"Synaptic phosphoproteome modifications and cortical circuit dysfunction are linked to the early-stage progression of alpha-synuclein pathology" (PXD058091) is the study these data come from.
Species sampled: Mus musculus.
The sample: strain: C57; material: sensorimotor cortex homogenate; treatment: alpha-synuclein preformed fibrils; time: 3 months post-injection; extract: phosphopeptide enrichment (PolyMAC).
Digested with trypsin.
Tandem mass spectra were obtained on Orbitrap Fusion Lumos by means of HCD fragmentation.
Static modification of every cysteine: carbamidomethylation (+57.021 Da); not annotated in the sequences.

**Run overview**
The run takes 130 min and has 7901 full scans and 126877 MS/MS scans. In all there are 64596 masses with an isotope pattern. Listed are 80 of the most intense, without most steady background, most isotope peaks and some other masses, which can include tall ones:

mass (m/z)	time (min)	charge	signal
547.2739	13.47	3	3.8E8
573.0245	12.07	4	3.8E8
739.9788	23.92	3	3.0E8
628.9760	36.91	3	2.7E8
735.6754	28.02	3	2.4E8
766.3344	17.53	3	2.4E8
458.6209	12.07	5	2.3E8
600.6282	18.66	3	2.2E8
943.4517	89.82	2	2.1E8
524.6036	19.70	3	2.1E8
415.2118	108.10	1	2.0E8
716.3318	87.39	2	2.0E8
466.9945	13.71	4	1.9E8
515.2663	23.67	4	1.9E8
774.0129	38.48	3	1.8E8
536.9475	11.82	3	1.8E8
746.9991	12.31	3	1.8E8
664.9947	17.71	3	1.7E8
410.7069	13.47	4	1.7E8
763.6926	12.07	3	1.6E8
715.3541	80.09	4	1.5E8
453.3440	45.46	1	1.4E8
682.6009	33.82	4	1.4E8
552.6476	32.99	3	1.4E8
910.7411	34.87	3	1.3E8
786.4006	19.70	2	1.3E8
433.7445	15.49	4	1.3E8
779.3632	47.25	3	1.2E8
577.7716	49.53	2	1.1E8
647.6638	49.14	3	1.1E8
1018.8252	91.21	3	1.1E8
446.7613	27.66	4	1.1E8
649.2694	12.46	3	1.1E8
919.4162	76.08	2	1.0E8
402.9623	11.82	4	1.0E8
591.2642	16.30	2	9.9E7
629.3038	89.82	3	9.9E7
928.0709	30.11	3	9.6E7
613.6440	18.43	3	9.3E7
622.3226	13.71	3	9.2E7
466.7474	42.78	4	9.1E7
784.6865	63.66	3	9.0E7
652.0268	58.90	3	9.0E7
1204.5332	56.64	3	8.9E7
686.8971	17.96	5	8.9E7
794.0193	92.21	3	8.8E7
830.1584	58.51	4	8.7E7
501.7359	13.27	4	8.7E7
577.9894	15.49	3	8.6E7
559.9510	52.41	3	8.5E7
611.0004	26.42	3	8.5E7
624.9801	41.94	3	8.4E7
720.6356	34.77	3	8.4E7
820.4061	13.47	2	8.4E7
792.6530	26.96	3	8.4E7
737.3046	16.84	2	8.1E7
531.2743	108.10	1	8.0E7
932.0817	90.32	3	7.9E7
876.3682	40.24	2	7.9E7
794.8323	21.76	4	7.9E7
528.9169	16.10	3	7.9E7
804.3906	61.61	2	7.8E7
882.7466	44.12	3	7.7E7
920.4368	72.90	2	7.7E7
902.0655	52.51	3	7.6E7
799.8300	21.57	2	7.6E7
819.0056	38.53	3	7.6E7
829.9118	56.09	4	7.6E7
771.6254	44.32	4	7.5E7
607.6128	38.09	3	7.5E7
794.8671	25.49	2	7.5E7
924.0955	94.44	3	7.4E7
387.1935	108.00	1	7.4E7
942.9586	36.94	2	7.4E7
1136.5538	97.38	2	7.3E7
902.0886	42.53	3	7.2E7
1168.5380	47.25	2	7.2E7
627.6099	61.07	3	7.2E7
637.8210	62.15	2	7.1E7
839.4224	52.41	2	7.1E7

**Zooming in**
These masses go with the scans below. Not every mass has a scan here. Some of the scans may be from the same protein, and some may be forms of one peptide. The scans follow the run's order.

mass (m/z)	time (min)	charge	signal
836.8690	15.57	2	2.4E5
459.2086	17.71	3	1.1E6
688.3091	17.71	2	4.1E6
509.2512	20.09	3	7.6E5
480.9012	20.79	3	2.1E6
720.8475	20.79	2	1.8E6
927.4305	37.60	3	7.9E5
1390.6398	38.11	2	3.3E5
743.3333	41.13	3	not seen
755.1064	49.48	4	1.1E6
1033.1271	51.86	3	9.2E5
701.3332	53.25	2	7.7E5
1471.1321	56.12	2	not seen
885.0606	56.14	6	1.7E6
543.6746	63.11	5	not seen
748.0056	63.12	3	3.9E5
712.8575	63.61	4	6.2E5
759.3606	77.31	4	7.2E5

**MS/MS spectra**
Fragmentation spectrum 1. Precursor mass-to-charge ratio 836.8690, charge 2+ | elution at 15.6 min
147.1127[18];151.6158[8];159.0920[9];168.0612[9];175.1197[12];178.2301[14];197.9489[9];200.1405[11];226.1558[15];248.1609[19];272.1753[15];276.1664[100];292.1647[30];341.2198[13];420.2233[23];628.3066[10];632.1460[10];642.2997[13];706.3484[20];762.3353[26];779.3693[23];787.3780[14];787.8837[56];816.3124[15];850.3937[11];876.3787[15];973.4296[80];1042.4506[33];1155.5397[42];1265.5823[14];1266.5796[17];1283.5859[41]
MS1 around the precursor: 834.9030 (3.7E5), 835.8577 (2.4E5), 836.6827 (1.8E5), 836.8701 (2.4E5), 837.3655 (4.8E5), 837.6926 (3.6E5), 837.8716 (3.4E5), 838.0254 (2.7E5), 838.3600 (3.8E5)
Putative peptide: YKQLS[Phospho]PNGGQEDTR (confidence 99%)
Annotation: 175.12 y1 +R, 276.17 y2 +T, 762.34 y7, 876.38 y8 +N, 973.43 y9 +P, 292.16 b2 +YK, 420.22 b3 +Q, 1042.45 y10-H3PO4, 1155.54 y11-H3PO4, 1283.59 y12-H3PO4, 642.30 y12-H3PO4^2, 706.35 y13-H3PO4^2, 787.88 parent-H3PO4^2

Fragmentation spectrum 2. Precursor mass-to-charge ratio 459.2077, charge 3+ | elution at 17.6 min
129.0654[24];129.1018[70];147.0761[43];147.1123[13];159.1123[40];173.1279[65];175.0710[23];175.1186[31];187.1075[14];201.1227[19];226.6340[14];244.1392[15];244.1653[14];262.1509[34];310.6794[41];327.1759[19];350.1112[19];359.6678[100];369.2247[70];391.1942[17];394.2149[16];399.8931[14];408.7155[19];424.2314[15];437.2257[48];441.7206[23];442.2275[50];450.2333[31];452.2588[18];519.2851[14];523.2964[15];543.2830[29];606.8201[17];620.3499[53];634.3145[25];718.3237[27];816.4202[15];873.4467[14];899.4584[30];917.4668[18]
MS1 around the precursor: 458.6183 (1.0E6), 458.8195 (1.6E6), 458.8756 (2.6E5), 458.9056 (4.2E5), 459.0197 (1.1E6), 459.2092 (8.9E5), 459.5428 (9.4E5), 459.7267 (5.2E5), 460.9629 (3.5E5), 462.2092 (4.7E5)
Putative peptide: SSSVTS[Phospho]IDKESR (confidence 95%)
Annotation: 175.12 y1 +R, 262.15 y2 +S, 391.19 y3 +E, 519.29 y4 +K, 634.31 y5 +D, 175.07 b2 +SS, 244.14 y2-H2O, 816.42 y7-H3PO4, 408.72 y7-H3PO4^2, 917.47 y8-H3PO4, 147.08 a2

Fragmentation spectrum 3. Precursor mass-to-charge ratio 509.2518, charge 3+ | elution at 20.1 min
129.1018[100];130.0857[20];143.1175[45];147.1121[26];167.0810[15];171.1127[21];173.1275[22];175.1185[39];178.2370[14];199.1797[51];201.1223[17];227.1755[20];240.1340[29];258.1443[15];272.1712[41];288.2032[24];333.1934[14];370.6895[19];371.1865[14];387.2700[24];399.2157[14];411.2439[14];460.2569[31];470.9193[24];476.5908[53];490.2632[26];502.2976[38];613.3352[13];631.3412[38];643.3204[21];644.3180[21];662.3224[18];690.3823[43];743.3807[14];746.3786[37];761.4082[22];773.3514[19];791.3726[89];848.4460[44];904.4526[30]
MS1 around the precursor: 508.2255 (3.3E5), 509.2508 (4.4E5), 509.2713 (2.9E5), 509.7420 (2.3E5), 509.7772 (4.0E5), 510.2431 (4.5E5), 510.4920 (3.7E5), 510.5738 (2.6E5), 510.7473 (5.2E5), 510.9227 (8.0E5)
Putative peptide: KRLS[Phospho]QSDEDVIR (confidence 60%); else KRLSQS[Phospho]DEDVIR (confidence 40%)
The fragments leave the site open.
Annotation, assuming the first: 175.12 y1 +R, 288.20 y2 +I, 387.27 y3 +V, 502.30 y4 +D, 631.34 y5 +E, 613.34 y5-H2O, 399.22 b7-H3PO4^2, 476.59 parent-H3PO4^3

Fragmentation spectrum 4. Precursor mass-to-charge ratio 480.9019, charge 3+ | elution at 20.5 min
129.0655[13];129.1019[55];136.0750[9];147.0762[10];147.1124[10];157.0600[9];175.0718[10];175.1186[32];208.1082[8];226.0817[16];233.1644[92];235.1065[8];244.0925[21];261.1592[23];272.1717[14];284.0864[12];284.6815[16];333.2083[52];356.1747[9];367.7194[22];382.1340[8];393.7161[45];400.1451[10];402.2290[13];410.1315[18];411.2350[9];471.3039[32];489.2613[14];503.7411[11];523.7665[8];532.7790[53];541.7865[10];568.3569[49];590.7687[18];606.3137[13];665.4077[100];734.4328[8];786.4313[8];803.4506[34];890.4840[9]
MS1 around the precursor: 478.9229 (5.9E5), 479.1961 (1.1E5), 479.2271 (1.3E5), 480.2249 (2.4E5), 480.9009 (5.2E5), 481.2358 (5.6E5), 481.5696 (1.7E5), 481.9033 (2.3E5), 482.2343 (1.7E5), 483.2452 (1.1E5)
Putative peptide: LFSSSSS[Phospho]PPPAKR (confidence 98%)
Annotation: 175.12 y1 +R, 471.30 y4 +PAK, 568.36 y5 +P, 284.68 y5^2, 665.41 y6 +P, 333.21 y6^2, 503.74 y9^2 +SSS[Phospho], 590.77 y11^2 +SS, 261.16 b2 +LF, 734.43 y7-H3PO4, 367.72 y7-H3PO4^2, 411.24 y8-H3PO4^2, 541.79 y11-H3PO4^2, 233.16 a2, 147.08 internal SS-CO, 157.06 internal SS-H2O, 175.07 internal SS, 235.11 internal FS

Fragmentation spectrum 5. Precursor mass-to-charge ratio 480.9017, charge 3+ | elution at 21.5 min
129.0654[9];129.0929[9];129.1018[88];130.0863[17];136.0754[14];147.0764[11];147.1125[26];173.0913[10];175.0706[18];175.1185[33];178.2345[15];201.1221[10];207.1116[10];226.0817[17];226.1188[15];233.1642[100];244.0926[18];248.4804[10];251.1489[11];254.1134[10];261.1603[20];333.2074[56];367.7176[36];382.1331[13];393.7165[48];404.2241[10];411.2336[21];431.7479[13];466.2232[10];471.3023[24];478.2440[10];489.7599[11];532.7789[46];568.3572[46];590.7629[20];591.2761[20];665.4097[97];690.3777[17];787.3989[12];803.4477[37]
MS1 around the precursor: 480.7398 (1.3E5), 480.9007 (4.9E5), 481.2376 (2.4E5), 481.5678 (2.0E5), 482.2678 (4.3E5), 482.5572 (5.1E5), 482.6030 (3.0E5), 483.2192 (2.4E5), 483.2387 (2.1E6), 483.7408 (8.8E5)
The same precursor as scan 4. Recurring here: scan 4's b2, y1, y4, y5, y6, y6^2 and y11^2.
Putative peptide: LFSSSSS[Phospho]PPPAKR (confidence 95%)
Annotation: 175.12 y1 +R, 471.30 y4 +PAK, 568.36 y5 +P, 665.41 y6 +P, 333.21 y6^2, 590.76 y11^2, 261.16 b2 +LF, 367.72 y7-H3PO4^2, 411.23 y8-H3PO4^2, 591.28 b6-H2O, 233.16 a2, 147.08 internal SS-CO, 175.07 internal SS

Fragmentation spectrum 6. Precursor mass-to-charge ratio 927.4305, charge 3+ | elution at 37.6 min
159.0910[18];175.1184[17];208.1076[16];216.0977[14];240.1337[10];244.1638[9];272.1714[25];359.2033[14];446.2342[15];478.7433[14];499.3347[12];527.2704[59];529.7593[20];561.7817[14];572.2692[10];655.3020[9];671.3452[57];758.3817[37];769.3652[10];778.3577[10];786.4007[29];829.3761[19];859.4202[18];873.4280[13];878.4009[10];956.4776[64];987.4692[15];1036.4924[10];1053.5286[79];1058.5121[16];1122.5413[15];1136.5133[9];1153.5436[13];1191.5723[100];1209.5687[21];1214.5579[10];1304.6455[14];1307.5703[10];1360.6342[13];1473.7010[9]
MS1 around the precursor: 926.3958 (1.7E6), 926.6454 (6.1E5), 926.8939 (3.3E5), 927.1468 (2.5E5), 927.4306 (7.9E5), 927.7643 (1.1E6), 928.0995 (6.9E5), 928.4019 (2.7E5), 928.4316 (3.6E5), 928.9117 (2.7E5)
Putative peptide: KQAEDTISNASSQLSS[Phospho]PPTSPQSSPR (confidence 98%)
Annotation: 175.12 y1 +R, 272.17 y2 +P, 359.20 y3 +S, 446.23 y4 +S, 671.35 y6 +PQ, 758.38 y7 +S, 859.42 y8 +T, 956.48 y9 +P, 478.74 y9^2, 1053.53 y10 +P, 527.27 y10^2, 1307.57 y12 +SS[Phospho], 572.27 b5, 786.40 b7 +TI, 873.43 b8 +S, 987.47 b9 +N, 1058.51 b10 +A, 529.76 b10^2, 1360.63 b13 +SSQ, 1473.70 b14 +L, 1036.49 y10-NH3, 1122.54 y11-H3PO4, 561.78 y11-H3PO4^2, 1209.57 y12-H3PO4, 240.13 b2-NH3, 655.30 b6-H2O, 769.37 b7-NH3, 1214.56 b12-H2O, 216.10 internal SQ

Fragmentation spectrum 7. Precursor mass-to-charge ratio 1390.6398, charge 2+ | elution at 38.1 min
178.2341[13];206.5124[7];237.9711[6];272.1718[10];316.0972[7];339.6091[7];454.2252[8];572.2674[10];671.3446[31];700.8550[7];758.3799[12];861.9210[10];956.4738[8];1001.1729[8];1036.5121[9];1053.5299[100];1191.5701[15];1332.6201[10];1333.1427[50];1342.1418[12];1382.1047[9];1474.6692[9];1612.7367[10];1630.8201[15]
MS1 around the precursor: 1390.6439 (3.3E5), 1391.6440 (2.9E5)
Putative peptide: KQAEDTISNASSQLSS[Phospho]PPTSPQSSPR (confidence 40%); else KQAEDTISNASS[Phospho]QLSSPPTSPQSSPR (confidence 5%)
The fragments leave the site open.
Annotation, assuming the first: 272.17 y2 +PR, 671.34 y6, 758.38 y7 +S, 956.47 y9 +PT, 1053.53 y10 +P, 572.27 b5, 1036.51 y10-NH3

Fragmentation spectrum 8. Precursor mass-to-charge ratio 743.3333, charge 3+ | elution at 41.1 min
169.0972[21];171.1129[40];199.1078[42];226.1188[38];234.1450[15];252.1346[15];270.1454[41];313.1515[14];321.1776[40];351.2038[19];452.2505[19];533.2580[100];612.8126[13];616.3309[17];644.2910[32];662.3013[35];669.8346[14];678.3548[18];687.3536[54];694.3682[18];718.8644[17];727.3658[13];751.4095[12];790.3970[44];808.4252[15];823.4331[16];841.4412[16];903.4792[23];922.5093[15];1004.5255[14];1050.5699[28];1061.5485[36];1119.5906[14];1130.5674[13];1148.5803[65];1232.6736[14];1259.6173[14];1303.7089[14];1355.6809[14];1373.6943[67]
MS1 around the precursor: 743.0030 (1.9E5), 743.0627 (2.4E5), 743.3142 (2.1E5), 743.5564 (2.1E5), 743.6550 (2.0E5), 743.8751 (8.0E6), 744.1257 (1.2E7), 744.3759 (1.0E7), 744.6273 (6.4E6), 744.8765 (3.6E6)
Putative peptide: unidentified

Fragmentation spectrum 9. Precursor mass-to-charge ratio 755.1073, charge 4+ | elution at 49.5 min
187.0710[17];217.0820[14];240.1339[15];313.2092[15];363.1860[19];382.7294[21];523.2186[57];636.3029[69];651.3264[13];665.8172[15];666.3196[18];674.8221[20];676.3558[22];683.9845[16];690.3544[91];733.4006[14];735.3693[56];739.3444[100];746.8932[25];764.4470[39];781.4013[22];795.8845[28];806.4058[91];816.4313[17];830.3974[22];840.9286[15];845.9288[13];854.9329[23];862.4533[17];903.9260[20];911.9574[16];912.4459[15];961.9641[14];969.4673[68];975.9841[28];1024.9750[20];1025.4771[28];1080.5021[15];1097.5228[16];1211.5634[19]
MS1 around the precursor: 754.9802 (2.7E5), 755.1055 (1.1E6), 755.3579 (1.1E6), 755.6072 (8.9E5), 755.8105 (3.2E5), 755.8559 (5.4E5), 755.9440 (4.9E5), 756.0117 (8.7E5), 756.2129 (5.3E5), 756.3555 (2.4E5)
Putative peptide: RRPVSVS[Phospho]PSSSQEISENQYAVICSEK (confidence 70%); else RRPVS[Phospho]VSPSSSQEISENQYAVICSEK (confidence 25%)
The fragments leave the site open.
Annotation, assuming the first: 363.19 y3 +SEK, 523.22 y4 +C, 636.30 y5 +I, 735.37 y6 +V, 806.41 y7 +A, 969.47 y8 +Y, 1097.52 y9 +Q, 1211.56 y10 +N, 313.21 b2 +RR, 674.82 b12^2, 739.34 b13^2 +E, 795.88 b14^2 +I, 903.93 b16^2 +SE, 1024.98 b18^2 +NQ, 1080.50 y9-NH3, 764.45 b7-H3PO4, 382.73 b7-H3PO4^2, 665.82 b12-H2O^2, 690.35 b13-H3PO4^2, 746.89 b14-H3PO4^2, 830.40 b15-H2O^2, 854.93 b16-H3PO4^2, 911.96 b17-H3PO4^2, 975.98 b18-H3PO4^2, 217.08 internal SE, 666.32 b12-H2O^2 M+1, 1025.48 b18^2 M+1

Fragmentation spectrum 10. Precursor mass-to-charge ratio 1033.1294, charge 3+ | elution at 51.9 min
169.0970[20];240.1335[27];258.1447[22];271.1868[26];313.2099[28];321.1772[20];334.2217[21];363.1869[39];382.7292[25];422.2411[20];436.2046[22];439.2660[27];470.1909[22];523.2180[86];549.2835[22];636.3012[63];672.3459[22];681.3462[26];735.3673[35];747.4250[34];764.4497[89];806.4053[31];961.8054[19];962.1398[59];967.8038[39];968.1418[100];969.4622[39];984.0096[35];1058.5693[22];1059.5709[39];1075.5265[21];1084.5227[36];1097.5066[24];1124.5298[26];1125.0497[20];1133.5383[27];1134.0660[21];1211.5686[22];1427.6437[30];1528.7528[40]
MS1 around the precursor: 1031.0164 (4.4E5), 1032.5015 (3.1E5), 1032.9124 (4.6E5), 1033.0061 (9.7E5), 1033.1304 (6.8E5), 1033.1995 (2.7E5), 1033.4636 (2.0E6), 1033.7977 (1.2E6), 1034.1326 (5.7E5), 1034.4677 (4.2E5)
Putative peptide: RRPVSVS[Phospho]PSSS[Phospho]QEISENQYAVICSEK (confidence 35%); else RRPVSVS[Phospho]PSS[Phospho]SQEISENQYAVICSEK (confidence 20%); else RRPVSVS[Phospho]PS[Phospho]SSQEISENQYAVICSEK (confidence 15%); else RRPVSVS[Phospho]PSSSQEIS[Phospho]ENQYAVICSEK (confidence 5%)
The fragments leave the site open.
Annotation, assuming the first: 363.19 y3 +SEK, 523.22 y4 +C, 636.30 y5 +I, 735.37 y6 +V, 806.41 y7 +A, 969.46 y8 +Y, 1211.57 y10 +NQ, 1427.64 y12 +SE, 313.21 b2 +RR, 1133.54 b10, 258.14 y2-H2O, 764.45 b7-H3PO4, 382.73 b7-H3PO4^2, 1097.51 b19-H3PO4^2

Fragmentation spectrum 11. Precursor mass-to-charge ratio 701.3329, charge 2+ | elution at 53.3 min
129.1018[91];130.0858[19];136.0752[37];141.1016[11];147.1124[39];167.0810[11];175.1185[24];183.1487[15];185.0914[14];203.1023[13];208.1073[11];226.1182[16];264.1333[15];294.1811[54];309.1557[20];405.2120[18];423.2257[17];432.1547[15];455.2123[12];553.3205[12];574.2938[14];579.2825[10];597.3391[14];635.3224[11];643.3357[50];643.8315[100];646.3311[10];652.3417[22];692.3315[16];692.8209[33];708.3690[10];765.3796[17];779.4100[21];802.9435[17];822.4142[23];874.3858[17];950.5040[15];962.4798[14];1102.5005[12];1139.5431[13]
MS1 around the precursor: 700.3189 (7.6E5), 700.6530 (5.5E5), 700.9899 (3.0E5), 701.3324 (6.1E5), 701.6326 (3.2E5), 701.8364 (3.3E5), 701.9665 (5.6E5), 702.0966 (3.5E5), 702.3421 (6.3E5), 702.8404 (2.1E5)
Putative peptide: QGS[Phospho]VKNWVEFK (confidence 99%)
Annotation: 147.11 y1 +K, 294.18 y2 +F, 423.23 y3 +E, 708.37 y5 +WV, 822.41 y6 +N, 950.50 y7 +K, 129.10 y1-H2O, 130.09 y1-NH3, 405.21 y3-H2O, 579.28 b10-H3PO4^2, 652.34 parent-H3PO4^2, 692.33 parent-H2O^2, 692.82 parent-NH3^2

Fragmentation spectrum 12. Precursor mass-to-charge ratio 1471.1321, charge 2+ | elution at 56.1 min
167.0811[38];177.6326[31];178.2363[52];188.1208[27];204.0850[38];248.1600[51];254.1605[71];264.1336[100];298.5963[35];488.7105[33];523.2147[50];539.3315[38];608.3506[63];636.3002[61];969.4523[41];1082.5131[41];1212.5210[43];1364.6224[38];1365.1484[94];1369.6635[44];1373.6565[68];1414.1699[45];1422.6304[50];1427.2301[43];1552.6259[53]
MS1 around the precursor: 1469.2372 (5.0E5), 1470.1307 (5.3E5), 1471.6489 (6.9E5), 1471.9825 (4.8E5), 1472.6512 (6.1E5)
Putative peptide: RPVSVS[Phospho]PSS[Phospho]SQEISENQYAVICSEK (confidence 20%); else RPVSVS[Phospho]PSSS[Phospho]QEISENQYAVICSEK (confidence 20%); else RPVSVS[Phospho]PS[Phospho]SSQEISENQYAVICSEK (confidence 15%); else RPVSVS[Phospho]PSSSQEIS[Phospho]ENQYAVICSEK (confidence 15%)
The fragments leave the site open.
Annotation, assuming the first: 523.21 y4, 636.30 y5 +I, 969.45 y8 +YAV, 254.16 b2 +RP, 539.33 b5 +VSV, 608.35 b6-H3PO4

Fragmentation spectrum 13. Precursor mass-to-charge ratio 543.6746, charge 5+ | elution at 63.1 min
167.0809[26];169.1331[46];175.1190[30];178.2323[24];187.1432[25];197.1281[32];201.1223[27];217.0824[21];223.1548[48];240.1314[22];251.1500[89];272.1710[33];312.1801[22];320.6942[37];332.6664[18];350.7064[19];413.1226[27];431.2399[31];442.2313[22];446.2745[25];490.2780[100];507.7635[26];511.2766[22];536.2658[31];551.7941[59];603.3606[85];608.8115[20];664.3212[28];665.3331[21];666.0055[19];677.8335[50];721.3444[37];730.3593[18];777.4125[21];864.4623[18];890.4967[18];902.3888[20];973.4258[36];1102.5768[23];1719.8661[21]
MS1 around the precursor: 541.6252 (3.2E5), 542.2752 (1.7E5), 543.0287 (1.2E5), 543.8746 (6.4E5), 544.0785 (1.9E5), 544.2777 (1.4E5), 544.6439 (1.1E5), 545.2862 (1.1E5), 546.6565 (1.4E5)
Putative peptide: HIPAALPVSGTLS[Phospho]SSNPDLLQSHHR (confidence 50%); else HIPAALPVSGTLSS[Phospho]SNPDLLQSHHR (confidence 25%); else HIPAALPVSGTLSSS[Phospho]NPDLLQSHHR (confidence 10%); else HIPAALPVS[Phospho]GTLSSSNPDLLQSHHR (confidence 5%)
The fragments leave the site open.
Annotation, assuming the first: 175.12 y1 +R, 312.18 y2 +H, 536.27 y4 +SH, 664.32 y5 +Q, 332.67 y5^2, 777.41 y6 +L, 890.50 y7 +L, 1102.58 y9 +PD, 551.79 y9^2, 608.81 y10^2 +N, 251.15 b2 +HI, 490.28 b5 +PAA, 603.36 b6 +L, 350.71 b7^2 +P, 730.36 y13-H3PO4^2, 223.15 a2, 169.13 internal PV-CO, 197.13 internal PV, 442.23 internal PVSGT

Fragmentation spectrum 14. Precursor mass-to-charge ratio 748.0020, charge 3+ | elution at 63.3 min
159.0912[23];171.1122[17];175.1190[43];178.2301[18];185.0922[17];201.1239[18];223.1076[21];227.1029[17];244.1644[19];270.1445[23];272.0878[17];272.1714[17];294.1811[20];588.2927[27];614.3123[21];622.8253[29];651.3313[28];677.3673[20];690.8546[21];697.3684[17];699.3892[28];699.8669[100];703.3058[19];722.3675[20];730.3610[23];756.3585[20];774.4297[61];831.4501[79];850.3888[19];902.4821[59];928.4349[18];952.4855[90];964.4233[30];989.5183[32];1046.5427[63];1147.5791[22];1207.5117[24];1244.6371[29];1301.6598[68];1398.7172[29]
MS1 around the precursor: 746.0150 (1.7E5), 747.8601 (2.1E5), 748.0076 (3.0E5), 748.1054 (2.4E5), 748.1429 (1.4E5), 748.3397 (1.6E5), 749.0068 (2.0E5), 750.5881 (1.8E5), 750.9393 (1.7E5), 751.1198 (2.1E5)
Putative peptide: S[Phospho]SIVSNSSFDSVPVSLHDER (confidence 15%); else SSIVS[Phospho]NSSFDSVPVSLHDER (confidence 15%); else SS[Phospho]IVSNSSFDSVPVSLHDER (confidence 10%); else SSIVSNSSFDS[Phospho]VPVSLHDER (confidence 10%)
The fragments leave the site open.
Annotation, assuming the first: 175.12 y1 +R, 756.36 y6, 952.49 y8 +PV, 651.33 y5-H2O, 270.14 b3-H3PO4

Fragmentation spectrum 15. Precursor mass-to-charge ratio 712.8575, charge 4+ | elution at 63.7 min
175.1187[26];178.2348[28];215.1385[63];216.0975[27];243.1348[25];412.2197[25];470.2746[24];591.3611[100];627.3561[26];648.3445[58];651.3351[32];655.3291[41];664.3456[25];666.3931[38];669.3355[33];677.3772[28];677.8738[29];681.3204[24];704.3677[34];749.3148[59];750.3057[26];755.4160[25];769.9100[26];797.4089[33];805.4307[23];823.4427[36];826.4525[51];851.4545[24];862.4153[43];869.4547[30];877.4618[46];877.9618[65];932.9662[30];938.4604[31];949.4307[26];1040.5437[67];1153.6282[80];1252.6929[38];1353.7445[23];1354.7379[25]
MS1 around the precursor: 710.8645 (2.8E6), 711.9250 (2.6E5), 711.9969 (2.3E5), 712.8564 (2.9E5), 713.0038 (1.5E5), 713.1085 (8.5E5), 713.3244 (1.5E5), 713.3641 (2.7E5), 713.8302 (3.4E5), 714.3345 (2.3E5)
Putative peptide: WRS[Phospho]LGSLSQGSANATVLDVAQTGGHKK (confidence 55%); else WRSLGS[Phospho]LSQGSANATVLDVAQTGGHKK (confidence 30%)
The fragments leave the site open.
Annotation, assuming the first: 627.36 y6, 755.42 y7 +Q, 826.45 y8 +A, 1040.54 y10 +DV, 1153.63 y11 +L, 1252.69 y12 +V, 1353.74 y13 +T, 677.38 y13^2, 769.91 y15^2 +NA, 805.43 y16^2 +A, 877.46 y18^2 +GS, 932.97 y19-NH3^2, 669.34 b6-H3PO4, 749.31 b6-H2O, 869.45 b8-H3PO4, 949.43 b8-H2O, 216.10 internal SQ, 677.87 y13^2 M+1, 877.96 y18^2 M+1, 1354.74 y13 M+1

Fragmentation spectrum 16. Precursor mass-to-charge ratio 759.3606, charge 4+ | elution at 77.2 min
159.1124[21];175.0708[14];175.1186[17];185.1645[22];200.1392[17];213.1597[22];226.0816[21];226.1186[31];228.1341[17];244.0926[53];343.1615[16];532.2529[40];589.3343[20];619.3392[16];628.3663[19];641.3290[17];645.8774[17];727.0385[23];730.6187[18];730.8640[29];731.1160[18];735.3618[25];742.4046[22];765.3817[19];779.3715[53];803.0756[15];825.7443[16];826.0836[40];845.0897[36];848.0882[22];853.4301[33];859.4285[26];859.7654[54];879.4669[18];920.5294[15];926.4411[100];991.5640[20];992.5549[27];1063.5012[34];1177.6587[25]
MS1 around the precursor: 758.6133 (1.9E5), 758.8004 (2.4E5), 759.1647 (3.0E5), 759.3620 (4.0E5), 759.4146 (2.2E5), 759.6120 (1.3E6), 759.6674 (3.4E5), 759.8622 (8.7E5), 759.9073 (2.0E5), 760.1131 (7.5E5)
Putative peptide: SSSVTSIDKESRETIS[Phospho]ALHFCETLTR (confidence 15%); else SSS[Phospho]VTSIDKESRETISALHFCETLTR (confidence 15%); else SSSVTSIDKES[Phospho]RETISALHFCETLTR (confidence 10%); else SSSVTSIDKESRET[Phospho]ISALHFCETLTR (confidence 5%)
The fragments leave the site open.
Annotation, assuming the first: 175.12 y1 +R, 619.34 y5, 779.37 y6 +C, 926.44 y7 +F, 1063.50 y8 +H, 532.25 y8^2, 175.07 b2 +SS, 244.09 b3-H2O, 343.16 b4-H2O

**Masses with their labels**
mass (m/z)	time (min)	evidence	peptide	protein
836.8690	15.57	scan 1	YKQLS[Phospho]PNGGQEDTR	Mapk8ip3
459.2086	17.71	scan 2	SSSVTS[Phospho]IDKESR	Stxbp5
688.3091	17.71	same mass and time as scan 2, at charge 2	SSSVTS[Phospho]IDKESR	Stxbp5
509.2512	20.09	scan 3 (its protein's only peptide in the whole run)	KRLS[Phospho]QSDEDVIR (site uncertain)	Wdr26 (rests on one peptide)
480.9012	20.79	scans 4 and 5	LFSSSSS[Phospho]PPPAKR	Mapk8ip3
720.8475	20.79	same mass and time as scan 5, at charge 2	LFSSSSS[Phospho]PPPAKR	Mapk8ip3
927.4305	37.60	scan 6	KQAEDTISNASSQLSS[Phospho]PPTSPQSSPR	Rapgef2
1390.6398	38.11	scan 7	KQAEDTISNASSQLSS[Phospho]PPTSPQSSPR (only a guess)	Rapgef2, if the peptide is right
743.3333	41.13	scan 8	unlabelled	-
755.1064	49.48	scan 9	RRPVSVS[Phospho]PSSSQEISENQYAVICSEK (site uncertain)	Stxbp5
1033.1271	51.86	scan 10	RRPVSVS[Phospho]PSSS[Phospho]QEISENQYAVICSEK (only a guess)	Stxbp5, if the peptide is right
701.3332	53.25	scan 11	QGS[Phospho]VKNWVEFK	Arc
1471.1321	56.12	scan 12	RPVSVS[Phospho]PSS[Phospho]SQEISENQYAVICSEK (only a guess)	Stxbp5, if the peptide is right
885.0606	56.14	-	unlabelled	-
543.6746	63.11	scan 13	HIPAALPVSGTLS[Phospho]SSNPDLLQSHHR (site uncertain)	Rapgef2
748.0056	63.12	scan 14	S[Phospho]SIVSNSSFDSVPVSLHDER (only a guess)	Rapgef2, if the peptide is right
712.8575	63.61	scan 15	WRS[Phospho]LGSLSQGSANATVLDVAQTGGHKK (site uncertain)	Rapgef2
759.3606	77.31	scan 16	SSSVTSIDKESRETIS[Phospho]ALHFCETLTR (only a guess)	Stxbp5, if the peptide is right

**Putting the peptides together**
- Scans 1, 4 and 5: 2 peptides of C-Jun-amino-terminal kinase-interacting protein 3 (Mapk8ip3, Q9ESN9). These scans cover residues 580-592 and 673-686 of its 1337 residues.
- Scans 2 and 9: 2 peptides of Syntaxin-binding protein 5 (Stxbp5, Q8K400). These scans cover residues 781-792 and 897-922 of its 1152 residues. Scans 10, 12 and 16 may belong here too.
- Scans 6, 13 and 15: 3 peptides of Rap guanine nucleotide exchange factor 2 (Rapgef2, Q8CHG7). These scans cover residues 571-595, 928-954 and 1100-1125 of its 1496 residues. Scans 7 and 14 may belong here too.